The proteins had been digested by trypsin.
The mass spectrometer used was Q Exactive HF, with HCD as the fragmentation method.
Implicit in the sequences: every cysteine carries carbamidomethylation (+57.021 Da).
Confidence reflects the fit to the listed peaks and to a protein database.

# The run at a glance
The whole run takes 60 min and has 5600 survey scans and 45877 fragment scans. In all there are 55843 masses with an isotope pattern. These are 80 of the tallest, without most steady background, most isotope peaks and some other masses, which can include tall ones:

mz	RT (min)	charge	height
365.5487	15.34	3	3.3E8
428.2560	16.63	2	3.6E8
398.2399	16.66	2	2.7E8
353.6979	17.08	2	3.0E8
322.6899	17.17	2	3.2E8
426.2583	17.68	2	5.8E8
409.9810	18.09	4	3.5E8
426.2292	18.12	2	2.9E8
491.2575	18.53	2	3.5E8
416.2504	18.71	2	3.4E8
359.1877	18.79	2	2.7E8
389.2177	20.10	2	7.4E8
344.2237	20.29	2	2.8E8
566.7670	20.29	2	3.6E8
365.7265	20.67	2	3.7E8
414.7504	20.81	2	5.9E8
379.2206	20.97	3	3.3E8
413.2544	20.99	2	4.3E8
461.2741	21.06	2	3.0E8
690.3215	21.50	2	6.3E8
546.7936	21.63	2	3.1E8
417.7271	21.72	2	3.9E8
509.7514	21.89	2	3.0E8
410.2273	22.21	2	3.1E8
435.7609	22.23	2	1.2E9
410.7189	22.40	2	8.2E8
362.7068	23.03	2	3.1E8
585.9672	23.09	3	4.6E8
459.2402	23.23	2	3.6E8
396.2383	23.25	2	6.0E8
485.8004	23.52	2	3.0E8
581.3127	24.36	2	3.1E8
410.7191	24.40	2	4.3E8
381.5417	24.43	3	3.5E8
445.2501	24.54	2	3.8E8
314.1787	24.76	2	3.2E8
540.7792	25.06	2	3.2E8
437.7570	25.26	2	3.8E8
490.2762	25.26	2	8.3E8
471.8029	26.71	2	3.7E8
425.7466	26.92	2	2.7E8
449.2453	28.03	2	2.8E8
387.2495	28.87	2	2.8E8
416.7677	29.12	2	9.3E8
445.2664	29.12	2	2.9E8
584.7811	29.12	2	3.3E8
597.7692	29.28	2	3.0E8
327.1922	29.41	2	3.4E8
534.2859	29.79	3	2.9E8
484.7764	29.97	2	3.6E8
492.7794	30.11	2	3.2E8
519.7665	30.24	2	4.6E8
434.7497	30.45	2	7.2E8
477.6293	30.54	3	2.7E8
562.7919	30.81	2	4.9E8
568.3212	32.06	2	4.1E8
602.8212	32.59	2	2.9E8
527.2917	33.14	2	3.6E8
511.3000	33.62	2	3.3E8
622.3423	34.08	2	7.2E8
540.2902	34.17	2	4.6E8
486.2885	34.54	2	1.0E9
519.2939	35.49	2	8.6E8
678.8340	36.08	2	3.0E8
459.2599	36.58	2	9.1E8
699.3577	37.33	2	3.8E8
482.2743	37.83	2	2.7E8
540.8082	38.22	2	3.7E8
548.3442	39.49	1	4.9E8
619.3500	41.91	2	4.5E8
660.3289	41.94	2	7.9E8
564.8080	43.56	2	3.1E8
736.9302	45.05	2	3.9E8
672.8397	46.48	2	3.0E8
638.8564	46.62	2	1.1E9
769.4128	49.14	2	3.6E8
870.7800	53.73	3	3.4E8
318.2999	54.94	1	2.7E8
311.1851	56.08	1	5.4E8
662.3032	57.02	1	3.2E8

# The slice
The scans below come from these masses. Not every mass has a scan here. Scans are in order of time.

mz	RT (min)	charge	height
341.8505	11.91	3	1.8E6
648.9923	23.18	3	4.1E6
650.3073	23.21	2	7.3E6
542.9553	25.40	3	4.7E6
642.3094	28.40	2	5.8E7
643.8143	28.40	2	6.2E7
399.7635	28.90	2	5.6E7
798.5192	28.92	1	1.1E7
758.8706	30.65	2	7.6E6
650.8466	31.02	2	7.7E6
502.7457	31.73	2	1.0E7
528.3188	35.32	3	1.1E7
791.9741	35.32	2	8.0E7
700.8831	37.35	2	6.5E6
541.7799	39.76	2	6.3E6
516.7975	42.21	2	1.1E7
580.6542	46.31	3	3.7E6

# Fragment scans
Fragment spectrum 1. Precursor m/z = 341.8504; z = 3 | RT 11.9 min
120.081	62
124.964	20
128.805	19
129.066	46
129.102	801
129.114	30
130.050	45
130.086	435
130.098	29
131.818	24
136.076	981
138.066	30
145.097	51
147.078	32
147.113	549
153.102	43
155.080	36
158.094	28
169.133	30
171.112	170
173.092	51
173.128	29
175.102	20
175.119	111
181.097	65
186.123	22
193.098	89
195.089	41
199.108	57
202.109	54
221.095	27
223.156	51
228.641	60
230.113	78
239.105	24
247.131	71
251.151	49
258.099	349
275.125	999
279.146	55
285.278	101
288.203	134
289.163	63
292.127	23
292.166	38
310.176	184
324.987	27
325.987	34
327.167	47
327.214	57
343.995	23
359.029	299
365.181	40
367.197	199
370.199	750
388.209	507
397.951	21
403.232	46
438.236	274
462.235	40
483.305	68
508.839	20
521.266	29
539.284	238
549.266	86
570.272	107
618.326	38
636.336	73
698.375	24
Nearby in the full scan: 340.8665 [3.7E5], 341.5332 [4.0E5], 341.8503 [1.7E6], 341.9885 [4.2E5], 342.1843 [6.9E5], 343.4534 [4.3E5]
Possible sequences:
1. HHIPTAGYK (0.99)
What each peak is: y1 147.113, y2 310.176, y3 367.197, y4 438.236, y5 539.284, y6 636.336, b2 275.125, b2++ 138.066, b3 388.209, y1-H2O 129.102, y1-NH3 130.086, y2-H2O 292.166, y2-NH3++ 147.078, y6-H2O 618.326, b3-H2O 370.199, a2 247.131, AG internal 129.066, TA-CO internal 145.097, TA-H2O internal 155.080, PT-CO internal 171.112, TA internal 173.092, PT-H2O internal 181.097, PT internal 199.108, HI-CO internal 223.156, TAG internal 230.113, HI internal 251.151, AGY internal 292.127, PTAG internal 327.167, Imm-Y 136.076

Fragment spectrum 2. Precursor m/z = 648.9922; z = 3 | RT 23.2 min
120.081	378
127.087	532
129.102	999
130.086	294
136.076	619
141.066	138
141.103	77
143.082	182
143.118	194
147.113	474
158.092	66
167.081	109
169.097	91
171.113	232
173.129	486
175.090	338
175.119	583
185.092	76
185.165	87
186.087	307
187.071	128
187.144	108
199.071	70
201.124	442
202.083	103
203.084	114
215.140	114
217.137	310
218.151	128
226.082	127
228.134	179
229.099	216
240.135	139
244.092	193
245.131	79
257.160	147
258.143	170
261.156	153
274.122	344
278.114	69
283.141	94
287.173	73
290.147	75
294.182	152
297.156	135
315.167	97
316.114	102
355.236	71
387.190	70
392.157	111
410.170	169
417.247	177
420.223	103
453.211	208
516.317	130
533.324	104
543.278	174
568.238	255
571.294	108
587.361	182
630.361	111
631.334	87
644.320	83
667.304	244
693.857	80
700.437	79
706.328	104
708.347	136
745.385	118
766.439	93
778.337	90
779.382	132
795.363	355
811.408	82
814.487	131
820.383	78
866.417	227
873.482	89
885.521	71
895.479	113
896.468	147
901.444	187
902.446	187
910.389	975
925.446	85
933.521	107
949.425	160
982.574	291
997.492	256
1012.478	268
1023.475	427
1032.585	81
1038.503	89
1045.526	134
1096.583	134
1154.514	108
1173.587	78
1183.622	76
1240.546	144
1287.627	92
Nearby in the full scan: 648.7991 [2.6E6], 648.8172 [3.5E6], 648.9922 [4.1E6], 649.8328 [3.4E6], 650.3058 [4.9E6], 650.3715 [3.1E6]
Possible sequences:
1. TFTM(ox)YVGGSPANIAVGVNK with an M+3 precursor (0.90)
What each peak is: y1 147.113, y2 261.156, y4 417.247, y5 516.317, y6 587.361, y6++ 294.182, y7 700.437, y8 814.487, y9 885.521, y10 982.574, y1-H2O 129.102, y1-NH3 130.086, Imm-F 120.081, Imm-Y 136.076

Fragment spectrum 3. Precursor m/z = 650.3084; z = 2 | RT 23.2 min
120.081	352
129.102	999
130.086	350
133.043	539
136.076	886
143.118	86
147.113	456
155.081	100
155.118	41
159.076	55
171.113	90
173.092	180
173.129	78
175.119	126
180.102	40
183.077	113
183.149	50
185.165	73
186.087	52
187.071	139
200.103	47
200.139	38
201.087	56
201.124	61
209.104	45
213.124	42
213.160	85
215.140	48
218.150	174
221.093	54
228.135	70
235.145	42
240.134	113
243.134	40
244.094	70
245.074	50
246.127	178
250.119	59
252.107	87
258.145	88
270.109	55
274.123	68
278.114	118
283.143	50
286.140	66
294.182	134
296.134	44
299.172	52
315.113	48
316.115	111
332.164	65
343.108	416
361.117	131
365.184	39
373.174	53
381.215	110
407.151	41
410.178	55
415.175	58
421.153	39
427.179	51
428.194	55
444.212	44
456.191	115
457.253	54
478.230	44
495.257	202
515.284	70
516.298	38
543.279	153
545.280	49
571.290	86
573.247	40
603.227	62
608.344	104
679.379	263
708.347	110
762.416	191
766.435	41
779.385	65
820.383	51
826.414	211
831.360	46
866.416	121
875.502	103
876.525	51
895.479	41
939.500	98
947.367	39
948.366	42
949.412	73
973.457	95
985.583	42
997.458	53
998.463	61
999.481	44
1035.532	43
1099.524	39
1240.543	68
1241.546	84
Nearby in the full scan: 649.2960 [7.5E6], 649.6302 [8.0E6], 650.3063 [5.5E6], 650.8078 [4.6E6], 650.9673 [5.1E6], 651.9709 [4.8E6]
Possible sequences:
1. EACLM(ox)AINYAK (0.99)
What each peak is: y1 147.113, y2 218.150, y3 381.215, y4 495.257, y5 608.344, y6 679.379, y7 826.414, y8 939.500, y9 1099.524, b2 201.087, b3 361.117, y1-H2O 129.102, y1-NH3 130.086, y2-H2O 200.139, y2-NH3 201.124, y4-NH3 478.230, y7-CH4SO 762.416, y8-CH4SO 875.502, y9-CH4SO 1035.532, b2-H2O 183.077, b3-H2O 343.108, b4-H2O 456.191, b5-H2O 603.227, a2 173.092, AIN internal 299.172, LM(ox)A internal 332.164, Imm-C(cam) 133.043, Imm-Y 136.076

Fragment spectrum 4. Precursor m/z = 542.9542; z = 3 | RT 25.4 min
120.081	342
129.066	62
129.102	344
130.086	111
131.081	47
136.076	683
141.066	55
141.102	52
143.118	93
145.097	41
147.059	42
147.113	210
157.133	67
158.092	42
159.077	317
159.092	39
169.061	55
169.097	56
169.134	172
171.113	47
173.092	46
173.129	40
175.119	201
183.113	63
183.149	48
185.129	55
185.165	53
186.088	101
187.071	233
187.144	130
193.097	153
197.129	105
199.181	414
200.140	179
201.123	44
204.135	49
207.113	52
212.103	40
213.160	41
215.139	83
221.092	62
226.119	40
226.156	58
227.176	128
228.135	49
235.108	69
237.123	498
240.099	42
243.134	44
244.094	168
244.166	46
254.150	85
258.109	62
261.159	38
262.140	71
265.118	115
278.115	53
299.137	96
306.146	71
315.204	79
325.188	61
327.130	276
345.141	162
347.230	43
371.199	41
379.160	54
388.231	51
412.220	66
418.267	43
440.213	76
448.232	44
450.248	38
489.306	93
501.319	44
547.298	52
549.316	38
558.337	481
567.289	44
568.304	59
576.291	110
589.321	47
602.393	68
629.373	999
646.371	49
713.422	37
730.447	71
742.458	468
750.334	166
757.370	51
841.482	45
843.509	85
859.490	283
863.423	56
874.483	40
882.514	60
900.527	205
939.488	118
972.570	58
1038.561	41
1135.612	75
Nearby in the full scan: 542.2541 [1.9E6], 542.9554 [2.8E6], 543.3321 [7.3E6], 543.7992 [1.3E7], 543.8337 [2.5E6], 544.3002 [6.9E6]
Possible sequences:
1. TYNLPVGGHVVVEDK (0.99)
What each peak is: y1 147.113, y2 262.140, y5 589.321, y9 939.488, y10 1038.561, y11 1135.612, y11++ 568.304, b2 265.118, b3 379.160, y1-H2O 129.102, y1-NH3 130.086, a2 237.123, Imm-Y 136.076

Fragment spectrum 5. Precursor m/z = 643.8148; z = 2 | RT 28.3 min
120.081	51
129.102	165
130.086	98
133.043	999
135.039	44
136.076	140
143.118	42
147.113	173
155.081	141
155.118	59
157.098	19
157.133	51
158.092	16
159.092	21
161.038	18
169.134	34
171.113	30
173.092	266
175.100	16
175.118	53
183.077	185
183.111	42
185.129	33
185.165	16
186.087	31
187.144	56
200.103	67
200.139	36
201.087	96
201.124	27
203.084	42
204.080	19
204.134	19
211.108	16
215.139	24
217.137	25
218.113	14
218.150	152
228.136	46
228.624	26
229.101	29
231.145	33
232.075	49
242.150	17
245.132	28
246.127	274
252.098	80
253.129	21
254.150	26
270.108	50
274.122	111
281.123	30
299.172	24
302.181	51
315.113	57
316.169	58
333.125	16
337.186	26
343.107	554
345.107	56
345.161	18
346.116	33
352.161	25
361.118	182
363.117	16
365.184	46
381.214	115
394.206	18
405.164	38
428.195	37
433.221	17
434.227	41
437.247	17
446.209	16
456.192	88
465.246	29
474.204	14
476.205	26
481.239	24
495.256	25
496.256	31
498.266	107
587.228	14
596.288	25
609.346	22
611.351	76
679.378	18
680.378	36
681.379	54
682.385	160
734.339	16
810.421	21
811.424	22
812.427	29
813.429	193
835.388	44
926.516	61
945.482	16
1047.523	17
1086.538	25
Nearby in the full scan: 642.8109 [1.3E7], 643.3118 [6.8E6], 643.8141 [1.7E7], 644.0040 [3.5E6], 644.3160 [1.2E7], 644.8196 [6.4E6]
Possible sequences:
1. EACLMAINYAK with an M+3 precursor (0.99)
What each peak is: y1 147.113, y2 218.150, y3 381.214, y4 495.256, y6 679.378, y7 810.421, b2 201.087, b3 361.118, b4 474.204, y1-H2O 129.102, y1-NH3 130.086, y2-H2O 200.139, y2-NH3 201.124, b2-H2O 183.077, b3-H2O 343.107, b4-H2O 456.192, b5-H2O 587.228, a2 173.092, a3 333.125, a4 446.209, AIN internal 299.172, LMA internal 316.169, ACL internal 345.161, CLM internal 405.164, Imm-C(cam) 133.043, Imm-Y 136.076, y6 isotope 680.378, y6 2nd isotope 681.379, y6 3rd isotope 682.385, y7 isotope 811.424, y7 2nd isotope 812.427, y7 3rd isotope 813.429

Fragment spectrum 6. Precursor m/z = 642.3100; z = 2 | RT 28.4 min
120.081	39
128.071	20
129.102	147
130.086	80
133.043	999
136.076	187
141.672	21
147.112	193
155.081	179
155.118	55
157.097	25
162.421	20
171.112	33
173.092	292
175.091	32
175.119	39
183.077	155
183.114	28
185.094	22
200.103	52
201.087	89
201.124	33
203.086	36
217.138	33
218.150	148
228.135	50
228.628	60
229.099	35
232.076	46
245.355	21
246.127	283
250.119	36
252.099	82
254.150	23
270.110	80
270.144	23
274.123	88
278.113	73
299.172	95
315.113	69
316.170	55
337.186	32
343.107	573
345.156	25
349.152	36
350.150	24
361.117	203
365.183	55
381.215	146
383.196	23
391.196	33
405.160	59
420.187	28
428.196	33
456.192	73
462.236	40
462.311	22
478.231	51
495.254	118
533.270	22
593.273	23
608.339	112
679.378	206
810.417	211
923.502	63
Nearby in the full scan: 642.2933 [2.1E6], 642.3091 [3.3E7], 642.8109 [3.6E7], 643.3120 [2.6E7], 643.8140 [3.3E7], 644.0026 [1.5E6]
Against scan 3, this peptide measures about 16.00 Da lighter. Recurring here: that scan's b2, b3, y1, y2, y3, y4, y5 and y6. Moved by the same mass: that scan's y7 to 810.417, y8 to 923.502.
Possible sequences:
1. EACLMAINYAK (0.99)
What each peak is: y1 147.112, y2 218.150, y3 381.215, y4 495.254, y5 608.339, y6 679.378, y7 810.417, y8 923.502, b2 201.087, b3 361.117, y1-H2O 129.102, y1-NH3 130.086, y2-NH3 201.124, y4-NH3 478.231, b2-H2O 183.077, b3-H2O 343.107, b4-H2O 456.192, a2 173.092, MA-CO internal 175.091, MA internal 203.086, IN internal 228.135, AC internal 232.076, CL-CO internal 246.127, NY-CO internal 250.119, CL internal 274.123, NY internal 278.113, AIN internal 299.172, LMA internal 316.170, NYA internal 349.152, INY internal 391.196, CLM internal 405.160, AINY internal 462.236, Imm-C(cam) 133.043, Imm-Y 136.076

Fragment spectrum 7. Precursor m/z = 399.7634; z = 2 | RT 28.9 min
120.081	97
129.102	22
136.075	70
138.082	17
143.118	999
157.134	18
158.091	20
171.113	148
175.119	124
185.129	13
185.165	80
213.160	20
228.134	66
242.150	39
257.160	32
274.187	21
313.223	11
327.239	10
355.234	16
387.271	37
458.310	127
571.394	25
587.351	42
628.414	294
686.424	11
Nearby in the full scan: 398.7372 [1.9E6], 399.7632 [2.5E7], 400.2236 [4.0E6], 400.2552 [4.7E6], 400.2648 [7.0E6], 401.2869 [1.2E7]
Possible sequences:
1. GIGLAIVR (0.90)
What each peak is: y1 175.119, y2 274.187, y3 387.271, y4 458.310, y5 571.394, y6 628.414, b2 171.113, b3 228.134, y1-NH3 158.091, y2-NH3 257.160, a2 143.118, LA-CO internal 157.134, LA internal 185.129, IV-CO internal 185.165, IV internal 213.160, GLA internal 242.150, IGLA internal 355.234

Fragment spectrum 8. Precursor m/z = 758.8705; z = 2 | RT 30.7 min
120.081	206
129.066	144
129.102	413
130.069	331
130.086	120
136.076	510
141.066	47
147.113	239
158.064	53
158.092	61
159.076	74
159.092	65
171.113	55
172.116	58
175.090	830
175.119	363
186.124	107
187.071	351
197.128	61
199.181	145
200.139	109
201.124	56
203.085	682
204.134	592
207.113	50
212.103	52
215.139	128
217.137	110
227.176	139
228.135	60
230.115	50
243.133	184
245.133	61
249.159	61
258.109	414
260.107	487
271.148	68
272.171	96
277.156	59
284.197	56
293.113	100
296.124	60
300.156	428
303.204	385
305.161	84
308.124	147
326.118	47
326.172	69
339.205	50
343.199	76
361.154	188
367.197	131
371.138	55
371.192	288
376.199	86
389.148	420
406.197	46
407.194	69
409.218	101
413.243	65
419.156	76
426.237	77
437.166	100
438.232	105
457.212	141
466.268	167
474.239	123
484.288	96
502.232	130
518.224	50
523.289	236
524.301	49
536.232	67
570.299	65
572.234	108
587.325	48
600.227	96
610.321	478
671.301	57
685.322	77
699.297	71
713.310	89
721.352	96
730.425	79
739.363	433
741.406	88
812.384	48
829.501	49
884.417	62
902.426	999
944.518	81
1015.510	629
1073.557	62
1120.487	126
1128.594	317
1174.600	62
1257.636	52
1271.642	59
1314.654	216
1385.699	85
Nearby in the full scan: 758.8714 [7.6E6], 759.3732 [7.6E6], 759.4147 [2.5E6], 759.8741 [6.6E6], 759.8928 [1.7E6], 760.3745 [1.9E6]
Possible sequences:
1. MAGELLYESGYVGK (0.99)
What each peak is: y1 147.113, y2 204.134, y3 303.204, y4 466.268, y5 523.289, y6 610.321, y7 739.363, y8 902.426, y9 1015.510, y10 1128.594, y11 1257.636, y12 1314.654, y13 1385.699, b2 203.085, b3 260.107, b4 389.148, b5 502.232, y1-H2O 129.102, y1-NH3 130.086, y2-H2O 186.124, y7-H2O 721.352, y8-H2O 884.417, b4-H2O 371.138, a2 175.090, a4 361.154, a5 474.239, AG internal 129.066, GE-CO internal 159.076, GE internal 187.071, LL-CO internal 199.181, EL-CO internal 215.139, LL internal 227.176, EL internal 243.133, LY-CO internal 249.159, AGE internal 258.109, LY internal 277.156, YE internal 293.113, GEL internal 300.156, SGY internal 308.124, AGEL internal 371.192, LYE internal 406.197, SGYV internal 407.194, GELL internal 413.243, YESG internal 437.166, Imm-Y 136.076

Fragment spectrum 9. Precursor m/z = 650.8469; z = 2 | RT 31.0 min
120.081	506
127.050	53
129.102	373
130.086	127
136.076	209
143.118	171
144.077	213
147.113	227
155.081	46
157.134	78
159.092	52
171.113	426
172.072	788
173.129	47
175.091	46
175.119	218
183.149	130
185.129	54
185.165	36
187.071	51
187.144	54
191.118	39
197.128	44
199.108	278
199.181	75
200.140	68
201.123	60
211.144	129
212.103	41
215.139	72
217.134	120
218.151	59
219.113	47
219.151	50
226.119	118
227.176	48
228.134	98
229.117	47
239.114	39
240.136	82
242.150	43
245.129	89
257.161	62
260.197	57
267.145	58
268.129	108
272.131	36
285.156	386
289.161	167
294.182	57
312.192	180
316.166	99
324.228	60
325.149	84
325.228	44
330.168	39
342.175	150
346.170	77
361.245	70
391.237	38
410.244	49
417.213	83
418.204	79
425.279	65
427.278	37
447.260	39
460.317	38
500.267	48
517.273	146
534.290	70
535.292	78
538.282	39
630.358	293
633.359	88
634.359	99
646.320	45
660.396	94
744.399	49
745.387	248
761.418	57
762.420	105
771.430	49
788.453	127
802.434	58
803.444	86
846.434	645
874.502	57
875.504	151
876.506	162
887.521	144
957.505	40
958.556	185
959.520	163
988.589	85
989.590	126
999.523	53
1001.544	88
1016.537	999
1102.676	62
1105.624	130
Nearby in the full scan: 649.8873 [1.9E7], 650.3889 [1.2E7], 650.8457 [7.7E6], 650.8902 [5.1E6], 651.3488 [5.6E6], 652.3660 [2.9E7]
Possible sequences:
1. NGIGITDIVENR (0.99)
What each peak is: y1 175.119, y2 289.161, y3 418.204, y4 517.273, y5 630.358, y6 745.387, y7 846.434, y8 959.520, y9 1016.537, b2 172.072, b3 285.156, b4 342.175, b3-H2O 267.145, b3-NH3 268.129, b4-NH3 325.149, a2 144.077, a3 257.161, GIG internal 228.134, ITD internal 330.168

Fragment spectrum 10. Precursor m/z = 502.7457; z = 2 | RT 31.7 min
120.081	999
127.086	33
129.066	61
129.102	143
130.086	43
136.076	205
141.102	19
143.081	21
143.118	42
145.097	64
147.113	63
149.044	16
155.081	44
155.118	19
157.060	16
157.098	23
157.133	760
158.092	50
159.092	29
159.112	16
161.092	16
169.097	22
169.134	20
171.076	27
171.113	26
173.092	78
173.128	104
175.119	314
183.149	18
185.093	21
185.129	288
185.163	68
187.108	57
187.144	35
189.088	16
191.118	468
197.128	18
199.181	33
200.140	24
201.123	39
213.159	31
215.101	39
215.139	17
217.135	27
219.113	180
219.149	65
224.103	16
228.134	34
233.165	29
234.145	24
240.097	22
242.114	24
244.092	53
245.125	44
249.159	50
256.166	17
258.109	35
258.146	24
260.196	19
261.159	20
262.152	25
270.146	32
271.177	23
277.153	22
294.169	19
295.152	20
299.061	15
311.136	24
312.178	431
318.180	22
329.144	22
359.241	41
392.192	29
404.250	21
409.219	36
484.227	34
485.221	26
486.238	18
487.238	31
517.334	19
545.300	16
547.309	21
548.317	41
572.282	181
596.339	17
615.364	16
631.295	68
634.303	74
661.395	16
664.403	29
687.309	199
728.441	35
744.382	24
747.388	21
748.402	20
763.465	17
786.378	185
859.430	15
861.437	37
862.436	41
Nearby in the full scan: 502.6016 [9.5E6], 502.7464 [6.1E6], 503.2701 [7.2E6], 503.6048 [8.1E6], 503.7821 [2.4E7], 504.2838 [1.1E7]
Possible sequences:
1. AFVDYFSR (0.99)
What each peak is: y1 175.119, y2 262.152, y3 409.219, y4 572.282, y5 687.309, y6 786.378, b2 219.113, b3 318.180, y1-NH3 158.092, y2-NH3 245.125, y3-NH3 392.192, a2 191.118, VD-CO internal 187.108, VD internal 215.101, YF internal 311.136, Imm-F 120.081, Imm-Y 136.076
Probable co-eluting peptide: ALATSSLNIFGDHR, 3+, precursor 501.26. Ions: b2 185.129, b3 256.166, y2 312.178, y4 484.227, y5 631.295, y6 744.382

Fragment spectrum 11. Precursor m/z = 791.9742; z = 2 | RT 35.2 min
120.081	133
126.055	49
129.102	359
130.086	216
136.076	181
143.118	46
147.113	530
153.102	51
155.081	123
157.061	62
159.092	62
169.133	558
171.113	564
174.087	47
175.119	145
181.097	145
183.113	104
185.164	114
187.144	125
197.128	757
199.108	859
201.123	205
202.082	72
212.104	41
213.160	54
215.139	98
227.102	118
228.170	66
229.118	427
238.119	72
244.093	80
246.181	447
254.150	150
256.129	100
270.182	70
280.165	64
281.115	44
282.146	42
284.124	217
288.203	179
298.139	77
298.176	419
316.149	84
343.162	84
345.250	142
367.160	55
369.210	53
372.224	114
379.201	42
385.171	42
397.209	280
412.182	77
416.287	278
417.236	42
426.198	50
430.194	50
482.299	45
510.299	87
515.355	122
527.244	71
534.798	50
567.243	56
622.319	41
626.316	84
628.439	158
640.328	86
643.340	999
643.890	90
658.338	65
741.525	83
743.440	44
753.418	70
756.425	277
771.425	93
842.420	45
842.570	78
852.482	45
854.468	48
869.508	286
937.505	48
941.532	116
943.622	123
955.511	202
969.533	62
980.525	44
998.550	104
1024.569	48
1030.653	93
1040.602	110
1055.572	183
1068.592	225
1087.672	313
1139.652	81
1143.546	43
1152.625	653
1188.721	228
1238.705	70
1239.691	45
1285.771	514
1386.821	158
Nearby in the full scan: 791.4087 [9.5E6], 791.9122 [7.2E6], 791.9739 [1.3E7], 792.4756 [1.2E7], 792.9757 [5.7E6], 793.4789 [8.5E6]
Possible sequences:
1. VPTPTGSTTILVAVVK (0.98)
What each peak is: y1 147.113, y2 246.181, y3 345.250, y4 416.287, y5 515.355, y6 628.439, y7 741.525, y8 842.570, y9 943.622, y10 1030.653, y11 1087.672, y12 1188.721, y13 1285.771, y14 1386.821, b2 197.128, b3 298.176, b7 640.328, b9 842.420, b10 955.511, b11 1068.592, b13 1238.705, y1-H2O 129.102, y1-NH3 130.086, y2-H2O 228.170, b3-H2O 280.165, b7-H2O 622.319, b10-H2O 937.505, a2 169.133, a3 270.182, a11 1040.602, PTG-H2O internal 238.119, PTG internal 256.129, PTGS internal 343.162, PTPT internal 397.209
Probable co-eluting peptide: LDSNPGELIPEELR, 2+, precursor 791.41. Ions: y1 175.119, b2 229.118, y2 288.203, b3 316.149, b4 430.194, b5 527.244, y5 643.340, y6 756.425, y7 869.508, y8 998.550, y9 1055.572, y10 1152.625

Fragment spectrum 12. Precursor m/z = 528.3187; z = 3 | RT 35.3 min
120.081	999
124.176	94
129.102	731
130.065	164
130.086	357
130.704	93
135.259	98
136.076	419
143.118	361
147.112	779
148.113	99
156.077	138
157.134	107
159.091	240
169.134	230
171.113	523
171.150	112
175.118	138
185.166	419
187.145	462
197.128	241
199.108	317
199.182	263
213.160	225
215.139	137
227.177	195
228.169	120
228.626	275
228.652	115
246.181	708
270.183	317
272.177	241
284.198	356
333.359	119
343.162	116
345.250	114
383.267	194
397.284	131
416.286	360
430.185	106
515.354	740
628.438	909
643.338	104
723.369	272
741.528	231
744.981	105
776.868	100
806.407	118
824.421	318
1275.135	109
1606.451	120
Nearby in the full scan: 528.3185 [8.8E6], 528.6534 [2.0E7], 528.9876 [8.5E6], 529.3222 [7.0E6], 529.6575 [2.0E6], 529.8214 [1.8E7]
The same neutral mass as scan 11, at another charge and at about the same time. Recurring here: scan 11's b2, y1, y2, y3, y4, y5, y6 and y7.
Possible sequences:
1. VPTPTGSTTILVAVVK (0.99)
What each peak is: y1 147.112, y2 246.181, y3 345.250, y4 416.286, y5 515.354, y6 628.438, y7 741.528, b2 197.128, y1-H2O 129.102, y1-NH3 130.086, y2-H2O 228.169, b8-H2O 723.369, b9-H2O 824.421, a2 169.134, a3 270.183, LVA internal 284.198, PTGS internal 343.162, LVAV internal 383.267

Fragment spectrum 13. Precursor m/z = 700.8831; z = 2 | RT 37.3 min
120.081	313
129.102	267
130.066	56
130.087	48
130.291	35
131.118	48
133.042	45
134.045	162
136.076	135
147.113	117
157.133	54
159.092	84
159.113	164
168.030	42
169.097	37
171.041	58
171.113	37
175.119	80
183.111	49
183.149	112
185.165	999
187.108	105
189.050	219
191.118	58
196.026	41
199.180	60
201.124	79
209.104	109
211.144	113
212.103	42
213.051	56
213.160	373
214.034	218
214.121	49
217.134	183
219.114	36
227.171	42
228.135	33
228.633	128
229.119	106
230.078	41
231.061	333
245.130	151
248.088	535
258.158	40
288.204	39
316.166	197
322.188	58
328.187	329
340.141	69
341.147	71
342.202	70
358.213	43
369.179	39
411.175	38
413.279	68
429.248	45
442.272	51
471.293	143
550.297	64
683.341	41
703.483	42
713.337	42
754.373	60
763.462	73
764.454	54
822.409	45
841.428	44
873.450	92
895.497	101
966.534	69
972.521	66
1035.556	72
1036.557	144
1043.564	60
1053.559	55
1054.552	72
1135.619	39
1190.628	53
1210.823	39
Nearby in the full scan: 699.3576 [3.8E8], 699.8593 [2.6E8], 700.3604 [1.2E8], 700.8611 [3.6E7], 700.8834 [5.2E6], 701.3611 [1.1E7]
Possible sequences:
1. LPFAVLECPNIK (0.90)
What each peak is: y1 147.113, y4 471.293, y7 873.450, y8 972.521, y9 1043.564, y10 1190.628, b2 211.144, b3 358.213, b4 429.248, y1-H2O 129.102, y1-NH3 130.087, a2 183.149, Imm-F 120.081, Imm-C(cam) 133.042

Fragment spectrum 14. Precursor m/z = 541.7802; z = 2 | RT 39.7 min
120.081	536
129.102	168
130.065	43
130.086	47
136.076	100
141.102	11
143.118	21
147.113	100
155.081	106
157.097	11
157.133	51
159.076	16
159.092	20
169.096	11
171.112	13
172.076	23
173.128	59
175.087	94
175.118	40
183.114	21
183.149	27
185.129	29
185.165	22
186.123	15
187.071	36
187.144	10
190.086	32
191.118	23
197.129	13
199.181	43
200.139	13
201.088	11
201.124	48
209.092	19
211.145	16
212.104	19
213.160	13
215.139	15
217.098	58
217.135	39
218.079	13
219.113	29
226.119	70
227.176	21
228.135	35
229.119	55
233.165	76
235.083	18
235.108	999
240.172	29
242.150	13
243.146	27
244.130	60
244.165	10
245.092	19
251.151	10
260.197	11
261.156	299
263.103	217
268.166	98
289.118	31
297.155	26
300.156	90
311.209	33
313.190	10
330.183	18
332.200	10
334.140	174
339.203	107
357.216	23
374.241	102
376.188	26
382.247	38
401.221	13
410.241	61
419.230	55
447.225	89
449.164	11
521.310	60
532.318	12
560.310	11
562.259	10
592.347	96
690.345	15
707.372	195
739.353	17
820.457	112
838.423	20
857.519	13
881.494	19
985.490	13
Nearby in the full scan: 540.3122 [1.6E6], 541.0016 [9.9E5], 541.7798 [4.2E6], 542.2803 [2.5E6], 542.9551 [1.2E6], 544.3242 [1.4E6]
Possible sequences:
1. DFIDAFINK (0.99)
What each peak is: y1 147.113, y2 261.156, y3 374.241, y4 521.310, y5 592.347, y6 707.372, y7 820.457, b2 263.103, b3 376.188, y1-H2O 129.102, y1-NH3 130.086, y2-H2O 243.146, y2-NH3 244.130, y3-NH3 357.216, y6-NH3 690.345, b2-H2O 245.092, a2 235.108, DA-CO internal 159.076, DA internal 187.071, AF-CO internal 191.118, IN-CO internal 200.139, ID-CO internal 201.124, AF internal 219.113, IN internal 228.135, ID internal 229.119, IDA internal 300.156, AFI internal 332.200, DAF internal 334.140, FIDA internal 447.225, Imm-F 120.081

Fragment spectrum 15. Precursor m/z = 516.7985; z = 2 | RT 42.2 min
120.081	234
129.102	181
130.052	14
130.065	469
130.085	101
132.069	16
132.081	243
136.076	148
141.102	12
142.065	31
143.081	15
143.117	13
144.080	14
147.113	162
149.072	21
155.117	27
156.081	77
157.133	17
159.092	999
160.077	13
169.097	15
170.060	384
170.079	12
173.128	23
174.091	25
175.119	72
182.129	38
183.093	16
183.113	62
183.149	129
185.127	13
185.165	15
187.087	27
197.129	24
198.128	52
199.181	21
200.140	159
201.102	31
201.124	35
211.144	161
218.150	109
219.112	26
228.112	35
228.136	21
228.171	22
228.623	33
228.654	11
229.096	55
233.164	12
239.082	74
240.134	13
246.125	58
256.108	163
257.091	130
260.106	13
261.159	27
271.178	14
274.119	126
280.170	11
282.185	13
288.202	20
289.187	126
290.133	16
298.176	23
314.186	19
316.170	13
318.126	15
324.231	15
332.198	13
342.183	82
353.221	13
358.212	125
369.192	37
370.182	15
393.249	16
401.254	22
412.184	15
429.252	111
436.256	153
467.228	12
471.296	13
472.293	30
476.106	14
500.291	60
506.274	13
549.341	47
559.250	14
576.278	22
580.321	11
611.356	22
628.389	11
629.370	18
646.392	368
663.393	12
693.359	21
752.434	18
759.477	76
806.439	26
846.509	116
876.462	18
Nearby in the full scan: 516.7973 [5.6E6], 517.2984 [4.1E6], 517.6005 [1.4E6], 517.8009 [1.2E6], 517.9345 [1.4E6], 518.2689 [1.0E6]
Possible sequences:
1. WSLPLFAAK (0.99)
What each peak is: y1 147.113, y2 218.150, y3 289.187, y4 436.256, y5 549.341, y6 646.392, y7 759.477, y8 846.509, b2 274.119, y1-H2O 129.102, y1-NH3 130.085, y2-H2O 200.140, y2-NH3 201.124, y3-H2O 271.178, y6-NH3 629.370, b2-H2O 256.108, b3-H2O 369.192, a2 246.125, AA internal 143.081, LP-CO internal 183.149, LP internal 211.144, FA internal 219.112, LF-CO internal 233.164, LF internal 261.159, SLP internal 298.176, LFA internal 332.198, PLF internal 358.212, PLFA internal 429.252, LPLF internal 471.296, PLFAA internal 500.291, Imm-F 120.081, Imm-W 159.092

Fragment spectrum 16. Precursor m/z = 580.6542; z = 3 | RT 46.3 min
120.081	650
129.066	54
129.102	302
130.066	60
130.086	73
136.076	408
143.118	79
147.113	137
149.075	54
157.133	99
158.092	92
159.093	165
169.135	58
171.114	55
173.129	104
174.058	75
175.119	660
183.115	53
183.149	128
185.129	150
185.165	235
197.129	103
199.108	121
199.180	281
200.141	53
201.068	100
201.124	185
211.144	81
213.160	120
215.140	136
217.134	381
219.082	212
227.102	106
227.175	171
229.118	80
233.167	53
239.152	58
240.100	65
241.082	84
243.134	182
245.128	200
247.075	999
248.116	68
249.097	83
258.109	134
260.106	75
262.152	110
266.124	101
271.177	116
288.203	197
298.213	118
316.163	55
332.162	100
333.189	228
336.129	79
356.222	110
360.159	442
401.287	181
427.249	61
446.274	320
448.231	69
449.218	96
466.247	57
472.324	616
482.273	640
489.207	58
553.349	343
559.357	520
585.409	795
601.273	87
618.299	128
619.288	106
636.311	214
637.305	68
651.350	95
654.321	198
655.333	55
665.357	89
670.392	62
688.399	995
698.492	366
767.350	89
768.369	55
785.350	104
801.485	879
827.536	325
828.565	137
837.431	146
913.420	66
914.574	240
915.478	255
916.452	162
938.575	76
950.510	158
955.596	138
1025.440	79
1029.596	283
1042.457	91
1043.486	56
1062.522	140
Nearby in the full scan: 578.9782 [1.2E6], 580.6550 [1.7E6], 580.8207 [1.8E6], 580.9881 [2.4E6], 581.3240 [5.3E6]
Possible sequences:
1. QHSLSTMQEILALLR (0.99)
What each peak is: y1 175.119, y2 288.203, y3 401.287, y4 472.324, y5 585.409, y6 698.492, y7 827.536, y8 955.596, b2 266.124, b6 654.321, b8 913.420, b9 1042.457, y1-NH3 158.092, y2-NH3 271.177, y8-NH3 938.575, b2-H2O 248.116, b2-NH3 249.097, b3-NH3 336.129, b4-H2O 448.231, b4-NH3 449.218, b6-H2O 636.311, b7-H2O 767.350, b9-NH3 1025.440, ILA internal 298.213

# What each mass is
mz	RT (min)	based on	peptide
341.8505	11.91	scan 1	HHIPTAGYK
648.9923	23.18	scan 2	TFTM(ox)YVGGSPANIAVGVNK with an M+3 precursor
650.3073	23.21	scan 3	EACLM(ox)AINYAK
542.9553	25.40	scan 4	TYNLPVGGHVVVEDK
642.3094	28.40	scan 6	EACLMAINYAK
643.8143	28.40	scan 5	EACLMAINYAK with an M+3 precursor
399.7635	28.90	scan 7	GIGLAIVR
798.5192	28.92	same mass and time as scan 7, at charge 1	GIGLAIVR
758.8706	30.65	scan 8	MAGELLYESGYVGK
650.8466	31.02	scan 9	NGIGITDIVENR
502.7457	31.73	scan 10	AFVDYFSR
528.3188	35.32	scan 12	VPTPTGSTTILVAVVK
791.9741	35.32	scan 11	VPTPTGSTTILVAVVK
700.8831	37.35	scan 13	LPFAVLECPNIK
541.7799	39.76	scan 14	DFIDAFINK
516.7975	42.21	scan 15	WSLPLFAAK
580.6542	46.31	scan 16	QHSLSTMQEILALLR